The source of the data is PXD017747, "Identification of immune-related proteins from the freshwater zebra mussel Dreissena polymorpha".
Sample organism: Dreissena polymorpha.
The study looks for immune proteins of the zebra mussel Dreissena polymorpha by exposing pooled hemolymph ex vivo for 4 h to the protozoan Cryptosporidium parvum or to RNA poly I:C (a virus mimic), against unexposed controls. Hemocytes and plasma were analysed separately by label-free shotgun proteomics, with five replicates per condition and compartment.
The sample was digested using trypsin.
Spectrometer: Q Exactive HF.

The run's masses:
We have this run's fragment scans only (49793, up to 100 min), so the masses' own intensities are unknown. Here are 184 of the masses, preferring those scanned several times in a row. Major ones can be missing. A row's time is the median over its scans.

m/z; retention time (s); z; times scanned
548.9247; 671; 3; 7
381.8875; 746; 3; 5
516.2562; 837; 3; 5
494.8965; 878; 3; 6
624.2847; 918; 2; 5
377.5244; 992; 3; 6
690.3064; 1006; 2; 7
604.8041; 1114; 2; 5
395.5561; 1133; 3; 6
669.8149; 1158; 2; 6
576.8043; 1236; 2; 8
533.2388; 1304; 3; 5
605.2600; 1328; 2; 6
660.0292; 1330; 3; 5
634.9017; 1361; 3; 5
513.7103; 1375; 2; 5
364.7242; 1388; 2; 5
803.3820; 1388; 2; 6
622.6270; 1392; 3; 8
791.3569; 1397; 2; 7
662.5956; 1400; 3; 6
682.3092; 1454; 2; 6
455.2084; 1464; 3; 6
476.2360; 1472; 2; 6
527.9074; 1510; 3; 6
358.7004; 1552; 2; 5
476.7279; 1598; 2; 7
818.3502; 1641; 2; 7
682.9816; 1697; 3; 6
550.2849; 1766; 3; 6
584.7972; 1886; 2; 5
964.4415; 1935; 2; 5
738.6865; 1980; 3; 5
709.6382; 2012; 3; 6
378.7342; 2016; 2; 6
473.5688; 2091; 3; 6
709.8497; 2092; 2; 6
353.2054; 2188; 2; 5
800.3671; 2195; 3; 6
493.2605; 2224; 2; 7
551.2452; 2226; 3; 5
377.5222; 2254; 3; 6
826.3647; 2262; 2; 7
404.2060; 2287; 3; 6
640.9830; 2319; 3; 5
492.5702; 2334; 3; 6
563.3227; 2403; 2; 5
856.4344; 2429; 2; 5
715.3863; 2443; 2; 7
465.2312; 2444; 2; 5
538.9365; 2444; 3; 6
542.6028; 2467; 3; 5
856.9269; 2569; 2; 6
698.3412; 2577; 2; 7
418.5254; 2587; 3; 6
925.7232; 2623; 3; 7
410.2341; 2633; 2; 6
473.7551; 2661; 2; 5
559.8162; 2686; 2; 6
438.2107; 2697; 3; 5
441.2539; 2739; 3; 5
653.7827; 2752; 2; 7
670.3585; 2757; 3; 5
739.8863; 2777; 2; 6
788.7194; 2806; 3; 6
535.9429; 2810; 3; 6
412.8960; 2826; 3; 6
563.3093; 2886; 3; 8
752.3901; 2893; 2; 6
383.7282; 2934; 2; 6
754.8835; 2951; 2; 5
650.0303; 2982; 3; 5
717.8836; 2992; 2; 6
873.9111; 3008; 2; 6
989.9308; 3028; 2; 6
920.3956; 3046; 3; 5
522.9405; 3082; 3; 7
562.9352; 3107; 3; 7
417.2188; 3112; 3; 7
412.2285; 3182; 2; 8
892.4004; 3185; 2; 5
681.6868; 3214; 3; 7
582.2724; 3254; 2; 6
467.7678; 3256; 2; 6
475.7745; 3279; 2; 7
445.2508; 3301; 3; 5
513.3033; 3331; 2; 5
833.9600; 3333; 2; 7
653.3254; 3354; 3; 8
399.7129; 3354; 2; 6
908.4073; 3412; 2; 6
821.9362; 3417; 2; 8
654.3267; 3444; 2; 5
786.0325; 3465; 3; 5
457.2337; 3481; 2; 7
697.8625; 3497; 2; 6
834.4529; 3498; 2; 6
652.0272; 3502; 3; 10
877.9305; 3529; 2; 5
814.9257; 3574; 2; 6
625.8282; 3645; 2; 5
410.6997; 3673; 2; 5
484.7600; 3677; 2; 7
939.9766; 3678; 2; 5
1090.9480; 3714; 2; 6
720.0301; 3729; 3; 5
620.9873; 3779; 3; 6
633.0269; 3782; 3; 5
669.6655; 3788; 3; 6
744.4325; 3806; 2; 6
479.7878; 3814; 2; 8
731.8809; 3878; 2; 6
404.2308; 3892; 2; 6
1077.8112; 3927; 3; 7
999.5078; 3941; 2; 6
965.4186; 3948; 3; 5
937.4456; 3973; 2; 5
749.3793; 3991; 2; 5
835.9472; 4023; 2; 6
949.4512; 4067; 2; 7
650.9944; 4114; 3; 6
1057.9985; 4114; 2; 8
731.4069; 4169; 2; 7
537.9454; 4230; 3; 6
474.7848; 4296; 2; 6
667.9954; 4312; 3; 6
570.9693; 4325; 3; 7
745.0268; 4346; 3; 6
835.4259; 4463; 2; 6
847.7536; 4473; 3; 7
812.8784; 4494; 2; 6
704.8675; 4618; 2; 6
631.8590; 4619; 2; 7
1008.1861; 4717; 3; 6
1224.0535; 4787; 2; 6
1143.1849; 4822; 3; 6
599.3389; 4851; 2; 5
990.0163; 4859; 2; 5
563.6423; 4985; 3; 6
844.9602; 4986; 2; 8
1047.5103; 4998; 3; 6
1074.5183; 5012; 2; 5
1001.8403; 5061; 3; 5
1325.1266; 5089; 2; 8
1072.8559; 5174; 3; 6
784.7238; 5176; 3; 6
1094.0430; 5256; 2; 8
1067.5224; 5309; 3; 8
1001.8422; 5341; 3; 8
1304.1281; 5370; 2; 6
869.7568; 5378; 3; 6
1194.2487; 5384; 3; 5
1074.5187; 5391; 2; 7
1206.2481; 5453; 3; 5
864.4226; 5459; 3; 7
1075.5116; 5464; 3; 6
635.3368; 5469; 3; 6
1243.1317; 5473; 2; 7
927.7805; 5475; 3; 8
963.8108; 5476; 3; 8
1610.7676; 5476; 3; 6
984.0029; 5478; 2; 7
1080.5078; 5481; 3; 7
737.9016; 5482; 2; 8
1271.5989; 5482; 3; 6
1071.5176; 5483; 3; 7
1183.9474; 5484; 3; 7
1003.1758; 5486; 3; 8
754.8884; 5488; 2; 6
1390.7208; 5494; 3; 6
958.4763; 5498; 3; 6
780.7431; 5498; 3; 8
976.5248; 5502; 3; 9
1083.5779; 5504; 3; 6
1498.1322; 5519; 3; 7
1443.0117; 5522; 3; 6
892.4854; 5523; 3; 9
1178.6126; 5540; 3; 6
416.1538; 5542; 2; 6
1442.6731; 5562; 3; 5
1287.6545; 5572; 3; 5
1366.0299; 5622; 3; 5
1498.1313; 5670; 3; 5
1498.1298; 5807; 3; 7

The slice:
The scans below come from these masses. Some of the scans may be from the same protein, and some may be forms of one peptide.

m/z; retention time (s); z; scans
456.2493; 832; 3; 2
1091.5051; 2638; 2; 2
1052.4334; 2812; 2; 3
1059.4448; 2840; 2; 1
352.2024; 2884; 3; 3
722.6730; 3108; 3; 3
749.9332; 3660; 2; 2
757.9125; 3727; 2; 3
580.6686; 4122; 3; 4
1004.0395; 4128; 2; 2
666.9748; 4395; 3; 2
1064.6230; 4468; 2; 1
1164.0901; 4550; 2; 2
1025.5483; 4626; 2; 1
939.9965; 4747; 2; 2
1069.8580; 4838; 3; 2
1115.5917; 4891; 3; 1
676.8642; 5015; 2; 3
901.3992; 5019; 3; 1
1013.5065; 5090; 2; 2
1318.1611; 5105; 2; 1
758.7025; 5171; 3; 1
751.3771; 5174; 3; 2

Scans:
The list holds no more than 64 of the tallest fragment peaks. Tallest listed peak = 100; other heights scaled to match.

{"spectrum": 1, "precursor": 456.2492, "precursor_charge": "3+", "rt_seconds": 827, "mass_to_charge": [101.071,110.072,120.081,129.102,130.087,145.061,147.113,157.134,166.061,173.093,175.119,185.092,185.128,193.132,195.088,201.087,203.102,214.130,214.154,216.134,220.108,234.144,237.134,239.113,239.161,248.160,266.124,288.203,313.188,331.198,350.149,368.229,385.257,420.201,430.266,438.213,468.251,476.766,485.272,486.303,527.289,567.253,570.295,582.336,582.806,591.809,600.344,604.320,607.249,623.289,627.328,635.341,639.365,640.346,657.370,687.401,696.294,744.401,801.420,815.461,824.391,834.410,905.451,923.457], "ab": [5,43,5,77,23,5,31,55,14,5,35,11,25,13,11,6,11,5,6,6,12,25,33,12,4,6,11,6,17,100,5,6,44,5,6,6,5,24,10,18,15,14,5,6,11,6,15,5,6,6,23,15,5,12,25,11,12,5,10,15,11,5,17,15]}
Marked peaks:
| m/z | ion |
|---|---|
| 101.071 | imm. Q |
| 110.072 | imm. H |
| 129.102 | y1-H2O |
| 130.087 | y1-NH3 |
| 147.113 | y1 |
| 157.134 | a2 |
| 173.093 | internal AE-CO |
| 185.092 | internal PS |
| 185.128 | b2 |
| 201.087 | internal AE |
| 216.134 | y2-H2O |
| 234.144 | y2 |
| 239.113 | internal TH |
| 266.124 | internal HQ |
| 313.188 | y3-H2O |
| 331.198 | y3 |
| 430.266 | y4 |
| 468.251 | y8-NH3^2 |
| 476.766 | y8^2 |
| 485.272 | internal QEKV |
| 527.289 | y9^2 |
| 582.806 | y10-H2O^2 |
| 591.809 | y10^2 |
| 627.328 | y11^2 |
| 687.401 | y6 |
| 815.461 | y7 |
Rank 1: LAETHQEKVPSK (prob. 0.99)

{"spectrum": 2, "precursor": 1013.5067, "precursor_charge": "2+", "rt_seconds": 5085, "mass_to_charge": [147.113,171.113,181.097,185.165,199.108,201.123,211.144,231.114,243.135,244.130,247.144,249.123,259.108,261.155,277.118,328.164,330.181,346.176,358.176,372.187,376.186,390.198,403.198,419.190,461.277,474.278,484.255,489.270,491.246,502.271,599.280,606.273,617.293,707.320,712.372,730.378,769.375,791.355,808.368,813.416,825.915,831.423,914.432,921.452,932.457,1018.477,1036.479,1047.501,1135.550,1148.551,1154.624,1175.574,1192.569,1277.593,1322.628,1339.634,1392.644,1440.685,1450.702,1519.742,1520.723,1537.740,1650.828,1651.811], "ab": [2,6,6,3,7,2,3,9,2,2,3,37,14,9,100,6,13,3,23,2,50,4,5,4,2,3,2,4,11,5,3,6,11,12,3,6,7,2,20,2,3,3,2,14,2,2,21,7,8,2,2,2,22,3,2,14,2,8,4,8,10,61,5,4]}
Marked peaks:
| m/z | ion |
|---|---|
| 147.113 | y1 |
| 171.113 | internal PT-CO |
| 181.097 | internal PT-H2O |
| 199.108 | internal PT |
| 211.144 | internal LP |
| 244.130 | y2-NH3 |
| 247.144 | internal FV |
| 249.123 | a2 |
| 259.108 | b2-H2O |
| 261.155 | y2 |
| 277.118 | b2 |
| 328.164 | internal PTF-H2O |
| 346.176 | internal PTF |
| 358.176 | b3-H2O |
| 372.187 | y3-H2O |
| 376.186 | b3 |
| 390.198 | y3 |
| 403.198 | internal PTFG |
| 419.190 | internal FGVD |
| 461.277 | a4 |
| 489.270 | b4 |
| 491.246 | y4 |
| 606.273 | y5 |
| 617.293 | internal PTFGVD |
| 707.320 | y6 |
| 769.375 | y14^2 |
| 808.368 | y7 |
| 825.915 | y15^2 |
| 921.452 | y8 |
| 1018.477 | y9-H2O |
| 1036.479 | y9 |
| 1135.550 | y10 |
| 1192.569 | y11 |
| 1339.634 | y12 |
| 1440.685 | y13 |
| 1520.723 | y14-NH3 |
| 1537.740 | y14 |
| 1650.828 | y15 |
Rank 1: EFVLPTFGVDITTDTENK (prob. 0.99)

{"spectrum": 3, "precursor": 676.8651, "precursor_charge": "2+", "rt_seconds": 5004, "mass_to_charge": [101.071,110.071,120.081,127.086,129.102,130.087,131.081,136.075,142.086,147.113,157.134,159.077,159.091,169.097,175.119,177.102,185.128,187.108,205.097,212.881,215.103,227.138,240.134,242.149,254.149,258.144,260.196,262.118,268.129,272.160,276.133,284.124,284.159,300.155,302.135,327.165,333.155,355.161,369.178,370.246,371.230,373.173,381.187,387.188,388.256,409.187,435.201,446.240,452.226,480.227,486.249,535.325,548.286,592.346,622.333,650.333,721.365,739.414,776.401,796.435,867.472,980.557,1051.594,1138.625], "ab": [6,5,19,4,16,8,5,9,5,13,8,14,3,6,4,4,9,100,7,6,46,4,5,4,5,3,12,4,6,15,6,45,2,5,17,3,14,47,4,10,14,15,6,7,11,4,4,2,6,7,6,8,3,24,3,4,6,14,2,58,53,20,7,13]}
Marked peaks:
| m/z | ion |
|---|---|
| 101.071 | imm. Q |
| 120.081 | imm. F |
| 129.102 | y1-H2O |
| 130.087 | y1-NH3 |
| 131.081 | internal SA-CO |
| 147.113 | y1 |
| 157.134 | internal AL-CO |
| 159.077 | internal SA |
| 177.102 | internal GF-CO |
| 185.128 | internal AL |
| 187.108 | a2 |
| 205.097 | internal GF |
| 215.103 | b2 |
| 240.134 | internal VSA-H2O |
| 242.149 | internal QL |
| 254.149 | internal SAL-H2O |
| 258.144 | internal VSA |
| 260.196 | y2 |
| 262.118 | internal GFG |
| 272.160 | internal SAL |
| 276.133 | internal FQ |
| 284.124 | b3-H2O |
| 302.135 | b3 |
| 333.155 | internal GFQ |
| 355.161 | b4-H2O |
| 370.246 | y3-H2O |
| 371.230 | y3-NH3 |
| 373.173 | b4 |
| 388.256 | y3 |
| 409.187 | internal GFGF |
| 446.240 | internal GFQL |
| 480.227 | internal FGFQ |
| 535.325 | y4 |
| 592.346 | y5 |
| 739.414 | y6 |
| 796.435 | y7 |
| 867.472 | y8 |
| 980.557 | y9 |
| 1051.594 | y10 |
| 1138.625 | y11 |
Rank 1: DVSALAGFGFQLK (prob. 0.99)

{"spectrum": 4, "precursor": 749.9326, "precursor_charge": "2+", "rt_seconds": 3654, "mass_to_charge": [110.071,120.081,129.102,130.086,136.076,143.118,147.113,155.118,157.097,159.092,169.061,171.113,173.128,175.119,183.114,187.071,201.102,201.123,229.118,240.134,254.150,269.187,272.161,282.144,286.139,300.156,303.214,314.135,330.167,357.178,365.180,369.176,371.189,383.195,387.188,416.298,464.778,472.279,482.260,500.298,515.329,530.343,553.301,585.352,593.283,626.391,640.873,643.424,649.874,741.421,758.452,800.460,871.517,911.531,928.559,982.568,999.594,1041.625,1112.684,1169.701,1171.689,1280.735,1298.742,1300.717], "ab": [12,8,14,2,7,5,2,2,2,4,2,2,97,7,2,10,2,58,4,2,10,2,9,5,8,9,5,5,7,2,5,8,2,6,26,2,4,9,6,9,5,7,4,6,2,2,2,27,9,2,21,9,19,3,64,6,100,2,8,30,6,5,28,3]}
Marked peaks:
| m/z | ion |
|---|---|
| 129.102 | y1-H2O |
| 130.086 | y1-NH3 |
| 143.118 | internal GI-CO |
| 147.113 | y1 |
| 169.061 | internal EG-H2O |
| 171.113 | internal GI |
| 173.128 | a2 |
| 183.114 | b2-H2O |
| 187.071 | internal EG |
| 201.123 | b2 |
| 229.118 | internal VE |
| 282.144 | internal EGI-H2O |
| 286.139 | internal VEG |
| 300.156 | internal EGI |
| 303.214 | y2 |
| 330.167 | b3 |
| 357.178 | internal AGLD |
| 369.176 | b4-H2O |
| 387.188 | b4 |
| 416.298 | y3 |
| 464.778 | y8^2 |
| 482.260 | b5-H2O |
| 500.298 | y9^2 |
| 530.343 | y4 |
| 553.301 | b6-H2O |
| 585.352 | y11^2 |
| 640.873 | y12-H2O^2 |
| 643.424 | y5 |
| 649.874 | y12^2 |
| 741.421 | b8 |
| 758.452 | y6 |
| 911.531 | y8-NH3 |
| 928.559 | y8 |
| 982.568 | y9-NH3 |
| 999.594 | y9 |
| 1112.684 | y10 |
| 1169.701 | y11 |
| 1280.735 | y12-H2O |
| 1298.742 | y12 |
Rank 1: TVEGIAGLDINIRK (prob. 0.99)

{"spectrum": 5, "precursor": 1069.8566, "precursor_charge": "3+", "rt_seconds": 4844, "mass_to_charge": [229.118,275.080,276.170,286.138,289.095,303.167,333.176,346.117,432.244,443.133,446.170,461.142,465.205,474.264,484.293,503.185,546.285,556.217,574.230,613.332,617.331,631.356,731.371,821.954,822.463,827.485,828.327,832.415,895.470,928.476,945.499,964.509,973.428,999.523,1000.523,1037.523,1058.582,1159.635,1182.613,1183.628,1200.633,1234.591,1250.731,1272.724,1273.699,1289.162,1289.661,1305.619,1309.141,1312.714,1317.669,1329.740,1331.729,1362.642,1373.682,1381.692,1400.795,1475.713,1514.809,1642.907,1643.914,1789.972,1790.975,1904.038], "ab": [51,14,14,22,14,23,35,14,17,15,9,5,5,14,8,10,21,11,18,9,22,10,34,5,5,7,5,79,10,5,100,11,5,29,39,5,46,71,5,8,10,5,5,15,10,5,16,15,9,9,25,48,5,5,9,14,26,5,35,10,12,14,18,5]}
Marked peaks:
| m/z | ion |
|---|---|
| 229.118 | b2 |
| 275.080 | internal GC(cam)G |
| 276.170 | internal FK |
| 286.138 | b3 |
| 289.095 | internal C(cam)GA |
| 333.176 | y3 |
| 346.117 | internal GC(cam)GA |
| 432.244 | y4 |
| 446.170 | b4 |
| 503.185 | b5 |
| 546.285 | y5 |
| 556.217 | b6-H2O |
| 574.230 | b6 |
| 617.331 | y6 |
| 731.371 | y7 |
| 821.954 | y16^2 |
| 822.463 | y16^2 isotope |
| 828.327 | b10-H2O |
| 832.415 | y8 |
| 928.476 | y9-NH3 |
| 945.499 | y9 |
| 1058.582 | y10 |
| 1159.635 | y11 |
| 1272.724 | y12 |
| 1289.162 | y25^2 |
| 1309.141 | y26-NH3^2 |
| 1312.714 | y13-NH3 |
| 1317.669 | y26^2 |
| 1329.740 | y13 |
| 1381.692 | y28^2 |
| 1400.795 | y14 |
| 1514.809 | y15 |
| 1642.907 | y16 |
| 1643.914 | y16 isotope |
| 1789.972 | y17 |
| 1790.975 | y17 isotope |
Rank 1: DLGC(cam)GAGGGTNSEEIFKNAGLTILTNANVDAK (prob. 0.99)

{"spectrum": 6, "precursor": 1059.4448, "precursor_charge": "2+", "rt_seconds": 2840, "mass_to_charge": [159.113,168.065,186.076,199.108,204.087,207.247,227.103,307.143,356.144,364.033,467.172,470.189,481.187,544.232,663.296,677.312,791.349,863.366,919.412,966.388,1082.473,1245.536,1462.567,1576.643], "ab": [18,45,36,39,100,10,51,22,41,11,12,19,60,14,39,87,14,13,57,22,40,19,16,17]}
Marked peaks:
| m/z | ion |
|---|---|
| 159.113 | a2 |
| 199.108 | internal PE-CO |
| 227.103 | internal PE |
| 307.143 | y2 |
| 356.144 | internal PEE |
| 470.189 | internal PEEN |
| 481.187 | y3 |
| 677.312 | y5 |
| 791.349 | y6 |
| 919.412 | y8 |
| 966.388 | y16^2 |
| 1082.473 | y9 |
| 1245.536 | y10 |
| 1462.567 | y12 |
| 1576.643 | y13 |
Rank 1: SVPEENGC(cam)YYGANPVC(pam)C(cam)K (prob. 0.90)

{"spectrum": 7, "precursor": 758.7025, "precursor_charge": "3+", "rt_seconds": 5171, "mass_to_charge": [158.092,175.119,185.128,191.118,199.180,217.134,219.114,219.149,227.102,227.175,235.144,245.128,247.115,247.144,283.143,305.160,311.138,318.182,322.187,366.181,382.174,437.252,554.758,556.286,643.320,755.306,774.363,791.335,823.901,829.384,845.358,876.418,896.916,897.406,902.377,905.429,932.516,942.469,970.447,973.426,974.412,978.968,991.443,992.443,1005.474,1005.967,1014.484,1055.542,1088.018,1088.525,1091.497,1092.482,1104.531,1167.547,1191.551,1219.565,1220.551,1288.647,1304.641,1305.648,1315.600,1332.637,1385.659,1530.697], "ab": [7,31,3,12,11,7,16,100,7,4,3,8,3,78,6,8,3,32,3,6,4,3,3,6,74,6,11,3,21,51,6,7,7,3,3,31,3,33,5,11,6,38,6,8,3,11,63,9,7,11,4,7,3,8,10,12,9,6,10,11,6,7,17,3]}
Marked peaks: -
Rank 1: unknown

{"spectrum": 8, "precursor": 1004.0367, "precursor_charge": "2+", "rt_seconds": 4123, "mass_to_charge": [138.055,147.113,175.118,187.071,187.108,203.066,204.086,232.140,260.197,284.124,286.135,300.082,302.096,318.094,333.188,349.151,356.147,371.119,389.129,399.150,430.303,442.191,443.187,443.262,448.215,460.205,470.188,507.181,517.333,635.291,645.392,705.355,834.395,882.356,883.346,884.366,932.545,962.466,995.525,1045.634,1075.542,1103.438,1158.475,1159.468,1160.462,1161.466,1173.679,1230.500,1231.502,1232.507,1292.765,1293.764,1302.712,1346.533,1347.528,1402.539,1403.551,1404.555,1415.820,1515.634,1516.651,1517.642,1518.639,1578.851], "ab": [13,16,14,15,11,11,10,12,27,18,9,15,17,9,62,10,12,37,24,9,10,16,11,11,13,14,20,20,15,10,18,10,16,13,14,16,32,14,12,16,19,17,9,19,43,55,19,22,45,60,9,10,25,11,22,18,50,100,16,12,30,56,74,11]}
Marked peaks:
| m/z | ion |
|---|---|
| 147.113 | y1 |
| 260.197 | y2 |
| 284.124 | b3-NH3 |
| 349.151 | internal GQY |
| 430.303 | y4 |
| 517.333 | y5 |
| 645.392 | y6 |
| 705.355 | b6 |
| 834.395 | b7 |
| 932.545 | y9 |
| 962.466 | b8 |
| 995.525 | parent-NH3^2 |
| 1045.634 | y10 |
| 1075.542 | b9 |
| 1173.679 | y11 |
| 1302.712 | y12 |
| 1415.820 | y13 |
| 1578.851 | y14 |
Rank 1: KDGQYLEQISSIQSGIIK (prob. 0.90)

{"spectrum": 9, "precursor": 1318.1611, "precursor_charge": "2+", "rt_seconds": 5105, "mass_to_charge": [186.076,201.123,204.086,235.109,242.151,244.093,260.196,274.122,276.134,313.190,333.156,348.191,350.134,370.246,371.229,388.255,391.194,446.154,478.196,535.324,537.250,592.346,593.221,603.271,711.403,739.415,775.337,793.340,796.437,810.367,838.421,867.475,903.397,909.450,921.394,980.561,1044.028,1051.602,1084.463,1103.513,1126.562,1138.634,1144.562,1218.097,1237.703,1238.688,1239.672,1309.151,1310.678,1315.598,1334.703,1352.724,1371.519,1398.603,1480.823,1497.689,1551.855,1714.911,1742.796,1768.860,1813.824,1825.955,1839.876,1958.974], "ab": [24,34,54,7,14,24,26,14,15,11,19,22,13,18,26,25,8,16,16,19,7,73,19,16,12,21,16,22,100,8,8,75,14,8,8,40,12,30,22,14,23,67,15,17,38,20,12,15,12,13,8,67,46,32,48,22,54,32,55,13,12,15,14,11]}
Against scan 3, this peptide measures about 1282.59 Da heavier. The peaks in common include scan 3's y4, y5, y6, y7, y8, y9, y10 and y11. Moved by the same mass: that scan's b2 to 1497.689 (b13 here).
Marked peaks:
| m/z | ion |
|---|---|
| 201.123 | b2 |
| 235.109 | internal FS |
| 242.151 | internal QL |
| 244.093 | internal DQ |
| 260.196 | y2 |
| 276.134 | internal FQ |
| 313.190 | internal ALAG |
| 333.156 | internal GFQ |
| 348.191 | b3 |
| 350.134 | internal FSD |
| 370.246 | y3-H2O |
| 371.229 | y3-NH3 |
| 388.255 | y3 |
| 446.154 | internal SDQD |
| 478.196 | internal FSDQ |
| 535.324 | y4 |
| 592.346 | y5 |
| 739.415 | y6 |
| 775.337 | b7-H2O |
| 793.340 | b7 |
| 796.437 | y7 |
| 867.475 | y8 |
| 903.397 | b8-H2O |
| 921.394 | b8 |
| 980.561 | y9 |
| 1051.602 | y10 |
| 1084.463 | b9 |
| 1138.634 | y11 |
| 1144.562 | y21^2 |
| 1218.097 | y22^2 |
| 1237.703 | y12 |
| 1309.151 | parent-H2O^2 |
| 1334.703 | y13-H2O |
| 1352.724 | y13 |
| 1398.603 | b12 |
| 1480.823 | y14 |
| 1497.689 | b13 |
| 1551.855 | y15 |
| 1714.911 | y16 |
| 1768.860 | b16 |
| 1825.955 | y17-NH3 |
| 1839.876 | b17 |
Rank 1: SIFSDQDQYAKDVSALAGFGFQLK (prob. 0.99)

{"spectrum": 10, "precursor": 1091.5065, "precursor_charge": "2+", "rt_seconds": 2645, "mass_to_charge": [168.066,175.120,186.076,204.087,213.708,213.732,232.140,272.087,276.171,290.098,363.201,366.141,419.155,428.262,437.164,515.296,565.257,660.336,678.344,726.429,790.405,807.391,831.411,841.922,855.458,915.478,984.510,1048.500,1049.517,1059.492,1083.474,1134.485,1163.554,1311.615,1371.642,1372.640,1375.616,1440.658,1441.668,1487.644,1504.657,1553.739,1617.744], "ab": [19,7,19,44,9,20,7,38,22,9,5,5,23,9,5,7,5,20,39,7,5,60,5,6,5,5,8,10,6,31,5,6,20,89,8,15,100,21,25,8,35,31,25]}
Marked peaks:
| m/z | ion |
|---|---|
| 175.120 | y1 |
| 232.140 | y2 |
| 272.087 | b3-H2O |
| 276.171 | internal FK |
| 290.098 | b3 |
| 363.201 | internal SFK |
| 419.155 | b4-H2O |
| 428.262 | y4 |
| 437.164 | b4 |
| 515.296 | y5 |
| 565.257 | b5 |
| 660.336 | b6-H2O |
| 678.344 | b6 |
| 726.429 | y7-CH4SO |
| 807.391 | b7 |
| 984.510 | y9-CH4SO |
| 1048.500 | y9 |
| 1134.485 | b10 |
| 1163.554 | y10 |
| 1311.615 | y12-CH4SO |
| 1375.616 | y12 |
| 1440.658 | y13-CH4SO |
| 1441.668 | y13-CH4SO isotope |
| 1487.644 | y13-NH3 |
| 1504.657 | y13 |
| 1553.739 | y14-CH4SO |
| 1617.744 | y14 |
Rank 1: DSSFKLEPDDEEKM(ox)SPVGR (prob. 0.99)

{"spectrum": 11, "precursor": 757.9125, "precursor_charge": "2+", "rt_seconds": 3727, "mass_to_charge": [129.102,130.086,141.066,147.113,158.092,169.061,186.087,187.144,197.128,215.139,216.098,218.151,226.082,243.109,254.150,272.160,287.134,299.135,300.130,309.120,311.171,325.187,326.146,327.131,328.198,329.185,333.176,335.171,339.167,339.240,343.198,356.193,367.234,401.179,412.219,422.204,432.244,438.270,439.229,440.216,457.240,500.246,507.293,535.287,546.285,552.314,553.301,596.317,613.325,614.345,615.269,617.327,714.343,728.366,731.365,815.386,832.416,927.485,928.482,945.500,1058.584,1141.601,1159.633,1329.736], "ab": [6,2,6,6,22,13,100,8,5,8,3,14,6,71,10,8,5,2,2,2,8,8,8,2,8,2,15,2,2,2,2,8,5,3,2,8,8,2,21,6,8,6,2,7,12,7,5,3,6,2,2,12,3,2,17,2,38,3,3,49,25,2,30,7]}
Compared with scan 5, this peptide measures about 1692.74 Da lighter. Recurring here: scan 5's y5, y6, y7, y8, y9, y10, y11 and y13.
Marked peaks:
| m/z | ion |
|---|---|
| 129.102 | y1-H2O |
| 130.086 | y1-NH3 |
| 147.113 | y1 |
| 158.092 | a2 |
| 169.061 | b2-NH3 |
| 186.087 | b2 |
| 187.144 | internal LT-CO |
| 197.128 | internal LT-H2O |
| 215.139 | internal LT |
| 216.098 | internal TN |
| 218.151 | y2 |
| 226.082 | b3-NH3 |
| 243.109 | b3 |
| 254.150 | internal GLT-H2O |
| 272.160 | internal GLT |
| 287.134 | internal TNA |
| 300.130 | internal NAN |
| 328.198 | a4 |
| 333.176 | y3 |
| 339.167 | b4-NH3 |
| 343.198 | internal AGLT |
| 356.193 | b4 |
| 401.179 | internal TNAN |
| 432.244 | y4 |
| 439.229 | b5-H2O |
| 440.216 | b5-NH3 |
| 457.240 | b5 |
| 546.285 | y5 |
| 552.314 | b6-H2O |
| 553.301 | b6-NH3 |
| 617.327 | y6 |
| 714.343 | y7-NH3 |
| 731.365 | y7 |
| 815.386 | y8-NH3 |
| 832.416 | y8 |
| 927.485 | y9-H2O |
| 928.482 | y9-H2O isotope |
| 945.500 | y9 |
| 1058.584 | y10 |
| 1159.633 | y11 |
| 1329.736 | y13 |
Rank 1: NAGLTILTNANVDAK (prob. 0.99)

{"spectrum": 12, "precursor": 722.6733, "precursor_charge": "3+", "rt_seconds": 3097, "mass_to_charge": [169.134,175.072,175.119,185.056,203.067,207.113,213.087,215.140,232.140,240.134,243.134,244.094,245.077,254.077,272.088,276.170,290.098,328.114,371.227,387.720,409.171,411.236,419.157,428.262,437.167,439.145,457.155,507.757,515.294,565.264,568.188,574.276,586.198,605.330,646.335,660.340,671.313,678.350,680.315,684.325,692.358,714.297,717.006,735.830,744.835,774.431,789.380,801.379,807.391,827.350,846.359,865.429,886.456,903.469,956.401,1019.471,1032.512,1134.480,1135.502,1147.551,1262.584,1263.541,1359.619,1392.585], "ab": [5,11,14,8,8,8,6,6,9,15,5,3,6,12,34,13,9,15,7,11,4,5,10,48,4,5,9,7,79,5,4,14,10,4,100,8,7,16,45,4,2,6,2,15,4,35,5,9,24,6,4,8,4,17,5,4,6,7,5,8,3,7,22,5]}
Against scan 10, the neutral mass is about 16.00 Da lighter. Recurring here: scan 10's b4, b5, b6, b7, y1, y2, y4 and y5. Shifted by that mass: scan 10's y9 to 1032.512, y10 to 1147.551, y12 to 1359.619.
Marked peaks:
| m/z | ion |
|---|---|
| 175.072 | a2 |
| 175.119 | y1 |
| 185.056 | b2-H2O |
| 203.067 | b2 |
| 213.087 | internal PD |
| 215.140 | internal LE-CO |
| 232.140 | y2 |
| 243.134 | internal LE |
| 245.077 | internal DE |
| 272.088 | b3-H2O |
| 276.170 | internal FK |
| 290.098 | b3 |
| 328.114 | internal PDD |
| 371.227 | internal KLE |
| 387.720 | y7^2 |
| 409.171 | a4 |
| 411.236 | y4-NH3 |
| 419.157 | b4-H2O |
| 428.262 | y4 |
| 437.167 | b4 |
| 457.155 | internal EPDD |
| 507.757 | y9-H2O^2 |
| 515.294 | y5 |
| 565.264 | b5 |
| 574.276 | y10^2 |
| 586.198 | internal PDDEE |
| 646.335 | y6 |
| 660.340 | b6-H2O |
| 671.313 | y12-H2O^2 |
| 678.350 | b6 |
| 680.315 | y12^2 |
| 714.297 | internal PDDEEK |
| 717.006 | parent-NH3^3 |
| 735.830 | y13-H2O^2 |
| 744.835 | y13^2 |
| 774.431 | y7 |
| 789.380 | b7-H2O |
| 801.379 | y14^2 |
| 807.391 | b7 |
| 865.429 | y15^2 |
| 886.456 | y8-NH3 |
| 903.469 | y8 |
| 1019.471 | b9 |
| 1032.512 | y9 |
| 1147.551 | y10 |
| 1263.541 | b11 |
| 1359.619 | y12 |
| 1392.585 | b12 |
Rank 1: DSSFKLEPDDEEKMSPVGR (prob. 0.99)

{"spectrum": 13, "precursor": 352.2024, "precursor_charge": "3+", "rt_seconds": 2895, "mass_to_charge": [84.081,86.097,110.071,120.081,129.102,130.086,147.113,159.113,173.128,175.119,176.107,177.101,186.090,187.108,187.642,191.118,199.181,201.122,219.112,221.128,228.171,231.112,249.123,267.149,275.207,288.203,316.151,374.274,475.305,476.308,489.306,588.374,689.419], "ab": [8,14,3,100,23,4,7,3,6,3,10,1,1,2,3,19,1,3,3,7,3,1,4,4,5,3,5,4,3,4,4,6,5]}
Marked peaks:
| m/z | ion |
|---|---|
| 84.081 | imm. K-NH3 |
| 120.081 | imm. F |
| 129.102 | y1-H2O |
| 130.086 | y1-NH3 |
| 147.113 | y1 |
| 173.128 | internal TV-CO |
| 187.642 | y3^2 |
| 191.118 | a2 |
| 201.122 | internal TV |
| 219.112 | b2 |
| 221.128 | internal FT-CO |
| 228.171 | internal VK |
| 231.112 | internal FT-H2O |
| 249.123 | internal FT |
| 275.207 | y2 |
| 316.151 | internal TVD |
| 374.274 | y3 |
| 489.306 | y4 |
| 588.374 | y5 |
| 689.419 | y6 |
Rank 1: AFFTVDVKK (prob. 0.99)

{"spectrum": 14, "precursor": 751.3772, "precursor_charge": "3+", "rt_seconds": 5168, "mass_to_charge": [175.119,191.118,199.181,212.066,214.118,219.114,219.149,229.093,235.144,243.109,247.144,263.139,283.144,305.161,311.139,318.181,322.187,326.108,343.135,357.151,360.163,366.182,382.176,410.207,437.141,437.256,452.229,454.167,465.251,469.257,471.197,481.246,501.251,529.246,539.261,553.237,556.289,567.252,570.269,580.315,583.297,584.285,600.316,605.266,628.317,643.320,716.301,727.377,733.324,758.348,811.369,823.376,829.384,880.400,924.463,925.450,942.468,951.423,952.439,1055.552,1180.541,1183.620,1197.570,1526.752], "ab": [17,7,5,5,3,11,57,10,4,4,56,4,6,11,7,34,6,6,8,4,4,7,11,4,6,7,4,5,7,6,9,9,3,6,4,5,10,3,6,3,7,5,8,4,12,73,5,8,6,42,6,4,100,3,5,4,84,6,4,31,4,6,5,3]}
Marked peaks:
| m/z | ion |
|---|---|
| 175.119 | y1 |
| 191.118 | internal FA-CO |
| 214.118 | internal VN |
| 219.114 | internal FA |
| 219.149 | a2 |
| 229.093 | internal NN |
| 235.144 | internal YV-CO |
| 243.109 | internal NQ |
| 247.144 | b2 |
| 263.139 | internal YV |
| 283.144 | internal FY-CO |
| 305.161 | y2-NH3 |
| 311.139 | internal FY |
| 318.181 | b3 |
| 322.187 | y2 |
| 343.135 | internal NNN |
| 357.151 | internal NNQ |
| 366.182 | internal FAF |
| 382.176 | internal AFY |
| 410.207 | internal FYV |
| 437.256 | a4 |
| 452.229 | y3-NH3 |
| 465.251 | b4 |
| 469.257 | y3 |
| 471.197 | internal NNNQ |
| 481.246 | internal AFYV |
| 529.246 | internal FAFY |
| 539.261 | y4-NH3 |
| 556.289 | y4 |
| 600.316 | a5 |
| 628.317 | b5 |
| 643.320 | y5 |
| 727.377 | b6 |
| 758.348 | y6 |
| 811.369 | y7-H2O |
| 829.384 | y7 |
| 924.463 | y8-H2O |
| 925.450 | y8-NH3 |
| 942.468 | y8 |
| 1055.552 | y9 |
| 1180.541 | b10-NH3 |
| 1183.620 | y10 |
| 1197.570 | b10 |
Rank 1: VFAFYVNNNQLIADSSFFR (prob. 0.99)

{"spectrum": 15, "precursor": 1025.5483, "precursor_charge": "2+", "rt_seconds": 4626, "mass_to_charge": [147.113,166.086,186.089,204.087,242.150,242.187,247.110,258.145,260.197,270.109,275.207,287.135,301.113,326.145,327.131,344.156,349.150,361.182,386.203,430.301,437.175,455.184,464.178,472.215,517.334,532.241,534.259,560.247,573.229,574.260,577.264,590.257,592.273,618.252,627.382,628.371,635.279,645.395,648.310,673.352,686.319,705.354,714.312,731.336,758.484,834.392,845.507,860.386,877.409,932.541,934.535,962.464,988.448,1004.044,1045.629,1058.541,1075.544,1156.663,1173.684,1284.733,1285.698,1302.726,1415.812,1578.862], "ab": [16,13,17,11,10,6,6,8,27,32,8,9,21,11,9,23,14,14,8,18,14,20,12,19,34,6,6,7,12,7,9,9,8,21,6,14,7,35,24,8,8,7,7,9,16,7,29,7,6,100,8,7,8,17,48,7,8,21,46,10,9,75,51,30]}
Compared with scan 8, this peptide measures about 43.02 Da heavier. The peaks in common include scan 8's y5, y6, y9, y10, y11, y12, y13 and y14. Shifted by that mass: scan 8's b7 to 877.409.
Marked peaks:
| m/z | ion |
|---|---|
| 147.113 | y1 |
| 186.089 | internal GQ |
| 242.150 | internal QI |
| 242.187 | y2-H2O |
| 258.145 | internal SGI |
| 260.197 | y2 |
| 270.109 | b2-NH3 |
| 287.135 | b2 |
| 301.113 | internal DGQ |
| 326.145 | b3-H2O |
| 327.131 | b3-NH3 |
| 344.156 | b3 |
| 349.150 | internal GQY |
| 386.203 | internal IQSG |
| 430.301 | y4 |
| 455.184 | b4-NH3 |
| 464.178 | internal DGQY |
| 472.215 | b4 |
| 517.334 | y5 |
| 534.259 | internal QYLE |
| 618.252 | b5-NH3 |
| 627.382 | y6-H2O |
| 628.371 | y6-NH3 |
| 635.279 | b5 |
| 645.395 | y6 |
| 731.336 | b6-NH3 |
| 758.484 | y7 |
| 845.507 | y8 |
| 860.386 | b7-NH3 |
| 877.409 | b7 |
| 932.541 | y9 |
| 1045.629 | y10 |
| 1156.663 | y11-NH3 |
| 1173.684 | y11 |
| 1285.698 | y12-NH3 |
| 1302.726 | y12 |
| 1415.812 | y13 |
| 1578.862 | y14 |
Rank 1: K(carb)DGQYLEQISSIQSGIIK (prob. 0.75) / (carb)-KDGQYLEQISSIQSGIIK (prob. 0.15)

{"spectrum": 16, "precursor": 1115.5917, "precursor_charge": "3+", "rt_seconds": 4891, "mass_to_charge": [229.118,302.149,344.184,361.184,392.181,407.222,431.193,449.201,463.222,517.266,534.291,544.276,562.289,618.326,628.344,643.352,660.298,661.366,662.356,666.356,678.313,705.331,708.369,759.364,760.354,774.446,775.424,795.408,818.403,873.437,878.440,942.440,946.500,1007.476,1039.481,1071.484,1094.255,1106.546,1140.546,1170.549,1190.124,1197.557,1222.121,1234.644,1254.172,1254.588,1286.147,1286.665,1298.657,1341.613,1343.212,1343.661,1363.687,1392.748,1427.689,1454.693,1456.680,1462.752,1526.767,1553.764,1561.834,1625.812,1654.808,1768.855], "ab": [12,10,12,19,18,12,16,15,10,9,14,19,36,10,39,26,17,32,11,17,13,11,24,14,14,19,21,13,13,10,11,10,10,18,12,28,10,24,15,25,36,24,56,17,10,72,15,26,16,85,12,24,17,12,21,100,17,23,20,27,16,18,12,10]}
Marked peaks:
| m/z | ion |
|---|---|
| 302.149 | b3-H2O |
| 344.184 | internal TEL |
| 431.193 | b4-H2O |
| 449.201 | b4 |
| 534.291 | a5 |
| 544.276 | b5-H2O |
| 562.289 | b5 |
| 643.352 | b6-H2O |
| 661.366 | b6 |
| 666.356 | y6 |
| 705.331 | y12-H2O^2 |
| 774.446 | b7 |
| 795.408 | y7 |
| 878.440 | y8-CH4SO |
| 942.440 | y8 |
| 1071.484 | y9 |
| 1094.255 | parent-CH4SO^3 |
| 1106.546 | y10-CH4SO |
| 1170.549 | y10 |
| 1190.124 | y22-CH4SO^2 |
| 1222.121 | y22^2 |
| 1234.644 | y11-CH4SO |
| 1254.172 | y23-CH4SO^2 |
| 1286.147 | y23^2 |
| 1298.657 | y11 |
| 1363.687 | y12-CH4SO |
| 1427.689 | y12 |
| 1462.752 | y13-CH4SO |
| 1526.767 | y13 |
| 1561.834 | y14-CH4SO |
| 1625.812 | y14 |
Rank 1: FATELVLKPYTGASQIVVEKVEM(ox)EGSSFIR (prob. 0.90)

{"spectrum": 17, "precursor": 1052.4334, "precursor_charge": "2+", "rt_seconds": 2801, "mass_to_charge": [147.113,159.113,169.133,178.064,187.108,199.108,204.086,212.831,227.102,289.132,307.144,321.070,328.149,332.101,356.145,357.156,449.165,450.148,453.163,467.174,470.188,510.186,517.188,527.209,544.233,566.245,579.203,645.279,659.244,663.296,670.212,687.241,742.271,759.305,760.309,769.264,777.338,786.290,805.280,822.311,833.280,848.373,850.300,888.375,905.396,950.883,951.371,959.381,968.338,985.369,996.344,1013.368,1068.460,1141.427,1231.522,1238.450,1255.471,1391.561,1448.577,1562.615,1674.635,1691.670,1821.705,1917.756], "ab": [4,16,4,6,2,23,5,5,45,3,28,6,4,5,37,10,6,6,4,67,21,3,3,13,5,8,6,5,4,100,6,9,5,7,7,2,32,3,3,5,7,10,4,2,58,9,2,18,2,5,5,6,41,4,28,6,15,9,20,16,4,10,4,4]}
Relative to scan 6, the neutral mass is about 14.02 Da lighter. Recurring here: that scan's y2. Moved by the same mass: scan 6's y3 to 467.174, y5 to 663.296, y6 to 777.338, y8 to 905.396, y9 to 1068.460.
Marked peaks:
| m/z | ion |
|---|---|
| 147.113 | y1 |
| 159.113 | a2 |
| 187.108 | b2 |
| 199.108 | internal PE-CO |
| 227.102 | internal PE |
| 289.132 | y2-H2O |
| 307.144 | y2 |
| 321.070 | internal C(cam)C(cam) |
| 332.101 | internal NGC(cam) |
| 356.145 | internal PEE |
| 449.165 | y3-H2O |
| 450.148 | y3-NH3 |
| 467.174 | y3 |
| 470.188 | internal PEEN |
| 517.188 | internal PVC(cam)C(cam) |
| 527.209 | internal PEENG |
| 566.245 | y4 |
| 663.296 | y5 |
| 687.241 | internal PEENGC(cam) |
| 760.309 | y6-NH3 |
| 777.338 | y6 |
| 848.373 | y7 |
| 888.375 | y8-NH3 |
| 905.396 | y8 |
| 959.381 | y16^2 |
| 1068.460 | y9 |
| 1231.522 | y10 |
| 1391.561 | y11 |
| 1448.577 | y12 |
| 1562.615 | y13 |
| 1674.635 | y14-NH3 |
| 1691.670 | y14 |
| 1917.756 | y16 |
Rank 1: SVPEENGC(cam)YYGANPVC(cam)C(cam)K (prob. 0.99)

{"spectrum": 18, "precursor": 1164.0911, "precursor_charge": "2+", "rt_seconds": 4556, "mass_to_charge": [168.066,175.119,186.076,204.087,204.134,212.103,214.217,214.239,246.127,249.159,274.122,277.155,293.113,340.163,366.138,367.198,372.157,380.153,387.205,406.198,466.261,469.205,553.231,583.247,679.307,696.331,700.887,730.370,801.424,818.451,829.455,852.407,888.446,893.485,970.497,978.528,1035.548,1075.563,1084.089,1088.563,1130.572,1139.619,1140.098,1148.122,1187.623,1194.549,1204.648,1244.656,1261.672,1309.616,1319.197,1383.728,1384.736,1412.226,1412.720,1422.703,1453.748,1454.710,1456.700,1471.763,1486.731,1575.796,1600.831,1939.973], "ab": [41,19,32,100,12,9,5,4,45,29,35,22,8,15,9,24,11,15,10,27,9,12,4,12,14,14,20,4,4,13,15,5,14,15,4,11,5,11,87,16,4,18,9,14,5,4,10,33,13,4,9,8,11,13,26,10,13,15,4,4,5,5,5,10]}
Marked peaks:
| m/z | ion |
|---|---|
| 204.134 | y2 |
| 246.127 | a2 |
| 274.122 | b2 |
| 340.163 | internal PNQ |
| 367.198 | y3 |
| 387.205 | b3 |
| 466.261 | y4 |
| 469.205 | internal PNQE |
| 583.247 | internal PNQEN |
| 696.331 | internal PNQENI |
| 730.370 | y6 |
| 801.424 | y7 |
| 888.446 | y8 |
| 970.497 | y18^2 |
| 1088.563 | y10 |
| 1187.623 | y11 |
| 1244.656 | y12 |
| 1453.748 | y14-H2O |
| 1471.763 | y14 |
| 1600.831 | y15 |
| 1939.973 | y18 |
Rank 1: C(cam)ILPNQENIGVTVSATYVYGK isolated at M+1 (prob. 0.99)

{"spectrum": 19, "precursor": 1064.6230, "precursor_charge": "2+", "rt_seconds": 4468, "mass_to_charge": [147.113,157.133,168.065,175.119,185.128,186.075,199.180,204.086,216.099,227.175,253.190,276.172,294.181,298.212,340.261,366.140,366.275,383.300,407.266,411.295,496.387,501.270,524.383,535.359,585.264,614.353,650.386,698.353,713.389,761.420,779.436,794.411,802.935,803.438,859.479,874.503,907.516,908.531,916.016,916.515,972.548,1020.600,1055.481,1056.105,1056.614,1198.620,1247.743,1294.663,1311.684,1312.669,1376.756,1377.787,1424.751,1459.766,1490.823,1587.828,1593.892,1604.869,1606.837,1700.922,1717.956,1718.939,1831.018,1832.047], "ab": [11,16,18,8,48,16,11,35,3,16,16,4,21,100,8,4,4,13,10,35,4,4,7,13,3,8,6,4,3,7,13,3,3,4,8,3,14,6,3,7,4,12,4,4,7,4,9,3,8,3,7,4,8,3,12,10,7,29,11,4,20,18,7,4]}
Marked peaks:
| m/z | ion |
|---|---|
| 147.113 | y1 |
| 157.133 | a2 |
| 185.128 | b2 |
| 199.180 | internal LL-CO |
| 227.175 | internal LL |
| 276.172 | y2-H2O |
| 294.181 | y2 |
| 298.212 | b3 |
| 340.261 | internal LLL |
| 383.300 | a4 |
| 407.266 | y3 |
| 411.295 | b4 |
| 496.387 | a5 |
| 501.270 | internal KEDK |
| 524.383 | b5 |
| 535.359 | y4 |
| 650.386 | y5 |
| 761.420 | y6-H2O |
| 779.436 | y6 |
| 794.411 | y13-NH3^2 |
| 802.935 | y13^2 |
| 803.438 | y13^2 isotope |
| 859.479 | y14^2 |
| 907.516 | y7 |
| 916.016 | y15^2 |
| 972.548 | y16^2 |
| 1020.600 | y8 |
| 1056.105 | parent-NH3^2 |
| 1056.614 | parent-NH3^2 isotope |
| 1247.743 | y10 |
| 1376.756 | y11 |
| 1490.823 | y12 |
| 1587.828 | y13-NH3 |
| 1593.892 | b14 |
| 1604.869 | y13 |
| 1700.922 | y14-NH3 |
| 1717.956 | y14 |
| 1831.018 | y15 |
Rank 1: ALLLLNNENILKEDKIFK (prob. 0.99)

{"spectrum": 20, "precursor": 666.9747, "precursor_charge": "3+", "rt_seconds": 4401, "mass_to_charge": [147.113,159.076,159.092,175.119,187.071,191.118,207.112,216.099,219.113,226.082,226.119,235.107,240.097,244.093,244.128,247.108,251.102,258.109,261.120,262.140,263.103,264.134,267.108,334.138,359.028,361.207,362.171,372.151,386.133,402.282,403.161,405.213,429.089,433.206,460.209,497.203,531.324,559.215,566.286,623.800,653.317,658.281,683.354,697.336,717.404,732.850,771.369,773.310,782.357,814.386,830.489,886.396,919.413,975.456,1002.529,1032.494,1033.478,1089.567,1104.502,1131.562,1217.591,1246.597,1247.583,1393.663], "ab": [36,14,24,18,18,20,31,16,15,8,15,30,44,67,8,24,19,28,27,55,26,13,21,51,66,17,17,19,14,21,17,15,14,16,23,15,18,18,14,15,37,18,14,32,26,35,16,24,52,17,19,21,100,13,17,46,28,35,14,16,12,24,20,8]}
Marked peaks:
| m/z | ion |
|---|---|
| 147.113 | y1 |
| 159.076 | internal GE-CO |
| 187.071 | internal GE |
| 191.118 | internal AF-CO |
| 207.112 | internal YA-CO |
| 216.099 | a3 |
| 219.113 | internal AF |
| 226.082 | b3-H2O |
| 235.107 | internal YA |
| 240.097 | internal EQ-H2O |
| 244.093 | b3 |
| 244.128 | y2-H2O |
| 258.109 | internal EQ |
| 262.140 | y2 |
| 263.103 | internal FD |
| 267.108 | internal HE |
| 334.138 | internal AFD |
| 361.207 | y3 |
| 362.171 | internal FDV |
| 372.151 | b4 |
| 433.206 | internal AFDV |
| 460.209 | y7^2 |
| 497.203 | internal YAFD |
| 559.215 | internal HEYE |
| 566.286 | y9^2 |
| 623.800 | y10^2 |
| 653.317 | y5 |
| 697.336 | y11^2 |
| 732.850 | y12^2 |
| 782.357 | y6 |
| 814.386 | y13^2 |
| 919.413 | y7 |
| 1032.494 | y8 |
| 1131.562 | y9 |
| 1246.597 | y10 |
| 1393.663 | y11 |
Rank 1: GGEQYAFDVIHEYEVDK (prob. 0.99)

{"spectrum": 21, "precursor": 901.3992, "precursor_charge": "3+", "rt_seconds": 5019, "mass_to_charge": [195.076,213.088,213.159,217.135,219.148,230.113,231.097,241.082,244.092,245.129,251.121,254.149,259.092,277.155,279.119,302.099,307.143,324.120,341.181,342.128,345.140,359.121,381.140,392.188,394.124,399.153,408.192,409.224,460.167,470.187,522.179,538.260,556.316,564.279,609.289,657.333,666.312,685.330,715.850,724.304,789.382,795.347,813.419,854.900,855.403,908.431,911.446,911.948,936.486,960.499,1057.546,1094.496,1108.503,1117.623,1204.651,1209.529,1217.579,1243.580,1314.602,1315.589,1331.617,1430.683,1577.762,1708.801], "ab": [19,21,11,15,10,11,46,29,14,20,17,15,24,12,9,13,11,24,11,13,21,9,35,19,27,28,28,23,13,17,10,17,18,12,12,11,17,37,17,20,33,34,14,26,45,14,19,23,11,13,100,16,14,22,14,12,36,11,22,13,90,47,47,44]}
Marked peaks:
| m/z | ion |
|---|---|
| 230.113 | internal TGA |
| 231.097 | a2 |
| 241.082 | b2-H2O |
| 244.092 | internal GAD |
| 245.129 | y2-NH3 |
| 259.092 | b2 |
| 277.155 | internal YI |
| 302.099 | internal ADD |
| 342.128 | b3-H2O |
| 345.140 | internal TGAD |
| 359.121 | internal GADD |
| 392.188 | y3-NH3 |
| 394.124 | internal DDY |
| 399.153 | b4-H2O |
| 408.192 | internal YIM |
| 409.224 | y3 |
| 470.187 | b5-H2O |
| 538.260 | y4 |
| 609.289 | y9^2 |
| 666.312 | y10^2 |
| 685.330 | y5 |
| 715.850 | y11^2 |
| 789.382 | y12^2 |
| 813.419 | y6 |
| 854.900 | y13^2 |
| 855.403 | y13^2 isotope |
| 911.446 | y14^2 |
| 911.948 | y14^2 isotope |
| 960.499 | y7 |
| 1057.546 | y8 |
| 1217.579 | y9 |
| 1314.602 | y10-NH3 |
| 1331.617 | y10 |
| 1430.683 | y11 |
| 1577.762 | y12 |
| 1708.801 | y13 |
Rank 1: EETGADDYIMFVNC(cam)PFKFEFSR (prob. 0.99)

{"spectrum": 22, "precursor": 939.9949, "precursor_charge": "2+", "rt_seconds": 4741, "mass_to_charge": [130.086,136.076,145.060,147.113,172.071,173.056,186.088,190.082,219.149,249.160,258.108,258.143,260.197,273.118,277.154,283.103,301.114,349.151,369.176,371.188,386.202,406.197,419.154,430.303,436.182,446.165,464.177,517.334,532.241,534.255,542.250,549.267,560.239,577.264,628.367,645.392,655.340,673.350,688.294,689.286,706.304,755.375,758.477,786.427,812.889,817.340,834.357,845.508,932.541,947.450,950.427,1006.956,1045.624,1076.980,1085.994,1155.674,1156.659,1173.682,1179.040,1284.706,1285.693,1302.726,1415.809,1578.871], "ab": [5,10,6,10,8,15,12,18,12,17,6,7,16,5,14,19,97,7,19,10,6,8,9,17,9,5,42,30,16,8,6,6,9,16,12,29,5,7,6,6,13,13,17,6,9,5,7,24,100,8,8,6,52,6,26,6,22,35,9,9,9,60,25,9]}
Relative to scan 8, the neutral mass is about 128.08 Da lighter. The peaks in common include that scan's y5, y6, y9, y10, y11, y12, y13 and y14. Moved by the same mass: that scan's b6 to 577.264 (b5 here), b7 to 706.304 (b6 here), b9 to 947.450 (b8 here).
Marked peaks:
| m/z | ion |
|---|---|
| 130.086 | y1-NH3 |
| 136.076 | imm. Y |
| 145.060 | a2 |
| 147.113 | y1 |
| 173.056 | b2 |
| 186.088 | internal GQ |
| 249.160 | internal YL-CO |
| 258.108 | internal EQ |
| 258.143 | internal SGI |
| 260.197 | y2 |
| 273.118 | a3 |
| 277.154 | internal YL |
| 283.103 | b3-H2O |
| 301.114 | b3 |
| 349.151 | internal GQY |
| 386.202 | internal IQSG |
| 406.197 | internal YLE |
| 430.303 | y4 |
| 436.182 | a4 |
| 446.165 | b4-H2O |
| 464.177 | b4 |
| 517.334 | y5 |
| 534.255 | internal QYLE |
| 549.267 | a5 |
| 560.239 | b5-NH3 |
| 577.264 | b5 |
| 628.367 | y6-NH3 |
| 645.392 | y6 |
| 688.294 | b6-H2O |
| 706.304 | b6 |
| 758.477 | y7 |
| 817.340 | b7-NH3 |
| 834.357 | b7 |
| 845.508 | y8 |
| 932.541 | y9 |
| 947.450 | b8 |
| 1045.624 | y10 |
| 1155.674 | y11-H2O |
| 1156.659 | y11-NH3 |
| 1173.682 | y11 |
| 1284.706 | y12-H2O |
| 1285.693 | y12-NH3 |
| 1302.726 | y12 |
| 1415.809 | y13 |
| 1578.871 | y14 |
Rank 1: DGQYLEQISSIQSGIIK (prob. 0.99)

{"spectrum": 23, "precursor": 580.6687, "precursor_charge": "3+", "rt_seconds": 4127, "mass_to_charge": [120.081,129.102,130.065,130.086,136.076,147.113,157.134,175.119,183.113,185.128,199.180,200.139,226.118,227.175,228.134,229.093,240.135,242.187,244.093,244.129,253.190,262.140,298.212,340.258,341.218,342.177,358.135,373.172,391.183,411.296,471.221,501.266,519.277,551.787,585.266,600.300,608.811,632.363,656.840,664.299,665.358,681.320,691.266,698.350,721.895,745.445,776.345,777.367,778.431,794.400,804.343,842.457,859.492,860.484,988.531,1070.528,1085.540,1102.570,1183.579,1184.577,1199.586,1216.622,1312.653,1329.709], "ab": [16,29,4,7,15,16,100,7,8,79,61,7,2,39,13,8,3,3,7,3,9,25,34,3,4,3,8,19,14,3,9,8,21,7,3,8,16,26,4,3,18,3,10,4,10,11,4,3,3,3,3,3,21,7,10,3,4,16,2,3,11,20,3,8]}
Compared with scan 19, the neutral mass is about 388.25 Da lighter. Recurring here: scan 19's b2, b3, b4 and y1. Moved by the same mass: scan 19's y5 to 262.140 (y2 here), y6 to 391.183 (y3 here), y7 to 519.277 (y4 here), y8 to 632.363 (y5 here), y10 to 859.492 (y7 here).
Marked peaks:
| m/z | ion |
|---|---|
| 129.102 | y1-H2O |
| 130.086 | y1-NH3 |
| 147.113 | y1 |
| 157.134 | a2 |
| 185.128 | b2 |
| 199.180 | internal LL-CO |
| 200.139 | internal LN-CO |
| 227.175 | internal LL |
| 228.134 | internal LN |
| 229.093 | internal NN |
| 242.187 | internal LK |
| 244.093 | internal NE |
| 244.129 | y2-H2O |
| 262.140 | y2 |
| 298.212 | b3 |
| 340.258 | internal LLL |
| 341.218 | internal LLN |
| 342.177 | internal LNN |
| 358.135 | internal NNE |
| 373.172 | y3-H2O |
| 391.183 | y3 |
| 411.296 | b4 |
| 471.221 | internal LNNE |
| 501.266 | y4-H2O |
| 519.277 | y4 |
| 551.787 | y9^2 |
| 600.300 | y10-NH3^2 |
| 608.811 | y10^2 |
| 632.363 | y5 |
| 656.840 | y11-NH3^2 |
| 665.358 | y11^2 |
| 721.895 | y12^2 |
| 745.445 | y6 |
| 778.431 | y13^2 |
| 842.457 | y7-NH3 |
| 859.492 | y7 |
| 988.531 | y8 |
| 1085.540 | y9-NH3 |
| 1102.570 | y9 |
| 1199.586 | y10-NH3 |
| 1216.622 | y10 |
| 1329.709 | y11 |
Rank 1: ALLLLNNENILKEDK (prob. 0.99)

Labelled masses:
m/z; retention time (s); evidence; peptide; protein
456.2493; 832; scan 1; LAETHQEKVPSK; Uncharacterized protein (A0A9D4I8P9)
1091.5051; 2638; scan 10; DSSFKLEPDDEEKM(ox)SPVGR; Uncharacterized protein (A0A9D4I8P9)
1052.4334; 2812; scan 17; SVPEENGC(cam)YYGANPVC(cam)C(cam)K; Uncharacterized protein (A0A9D4I8P9)
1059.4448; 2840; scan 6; SVPEENGC(cam)YYGANPVC(pam)C(cam)K; Uncharacterized protein (A0A9D4I8P9)
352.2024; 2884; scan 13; AFFTVDVKK; Uncharacterized protein (A0A9D4I8P9)
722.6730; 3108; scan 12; DSSFKLEPDDEEKMSPVGR; Uncharacterized protein (A0A9D4I8P9)
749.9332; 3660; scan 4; TVEGIAGLDINIRK; Uncharacterized protein (A0A9D4I8P9)
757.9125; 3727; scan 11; NAGLTILTNANVDAK; Uncharacterized protein (A0A9D4I8P9)
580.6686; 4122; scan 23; ALLLLNNENILKEDK; Uncharacterized protein (A0A9D4I8P9)
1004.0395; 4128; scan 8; KDGQYLEQISSIQSGIIK; Uncharacterized protein (A0A9D4I8P9)
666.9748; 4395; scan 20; GGEQYAFDVIHEYEVDK; Uncharacterized protein (A0A9D4I8P9)
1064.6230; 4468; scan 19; ALLLLNNENILKEDKIFK; Uncharacterized protein (A0A9D4I8P9)
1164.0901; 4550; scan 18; C(cam)ILPNQENIGVTVSATYVYGK isolated at M+1; Uncharacterized protein (A0A9D4I8P9)
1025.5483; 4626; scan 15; K(carb)DGQYLEQISSIQSGIIK (site uncertain); Uncharacterized protein (A0A9D4I8P9)
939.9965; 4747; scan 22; DGQYLEQISSIQSGIIK; Uncharacterized protein (A0A9D4I8P9)
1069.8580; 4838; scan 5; DLGC(cam)GAGGGTNSEEIFKNAGLTILTNANVDAK; Uncharacterized protein (A0A9D4I8P9)
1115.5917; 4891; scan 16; FATELVLKPYTGASQIVVEKVEM(ox)EGSSFIR; Uncharacterized protein (A0A9D4I8P9)
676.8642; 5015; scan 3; DVSALAGFGFQLK; Uncharacterized protein (A0A9D4I8P9)
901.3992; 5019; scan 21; EETGADDYIMFVNC(cam)PFKFEFSR; Uncharacterized protein (A0A9D4I8P9)
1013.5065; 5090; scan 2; EFVLPTFGVDITTDTENK; Uncharacterized protein (A0A9D4I8P9)
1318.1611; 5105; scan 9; SIFSDQDQYAKDVSALAGFGFQLK; Uncharacterized protein (A0A9D4I8P9)
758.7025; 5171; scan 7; no label; -
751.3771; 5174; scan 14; VFAFYVNNNQLIADSSFFR; Uncharacterized protein (A0A9D4I8P9)

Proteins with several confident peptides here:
- Scans 1, 2, 3, 4, 5, 6, 8, 9, 10, 11, 12, 13, 14, 15, 16, 17, 18, 19, 20, 21, 22 and 23: 19 peptides of Uncharacterized protein (DPMN_187041, A0A9D4I8P9). These scans cover residues 229-281, 304-312, 341-362, 407-424, 433-462, 499-536, 580-597, 603-634, 652-686, 710-721 and 748-771 of its 896 residues.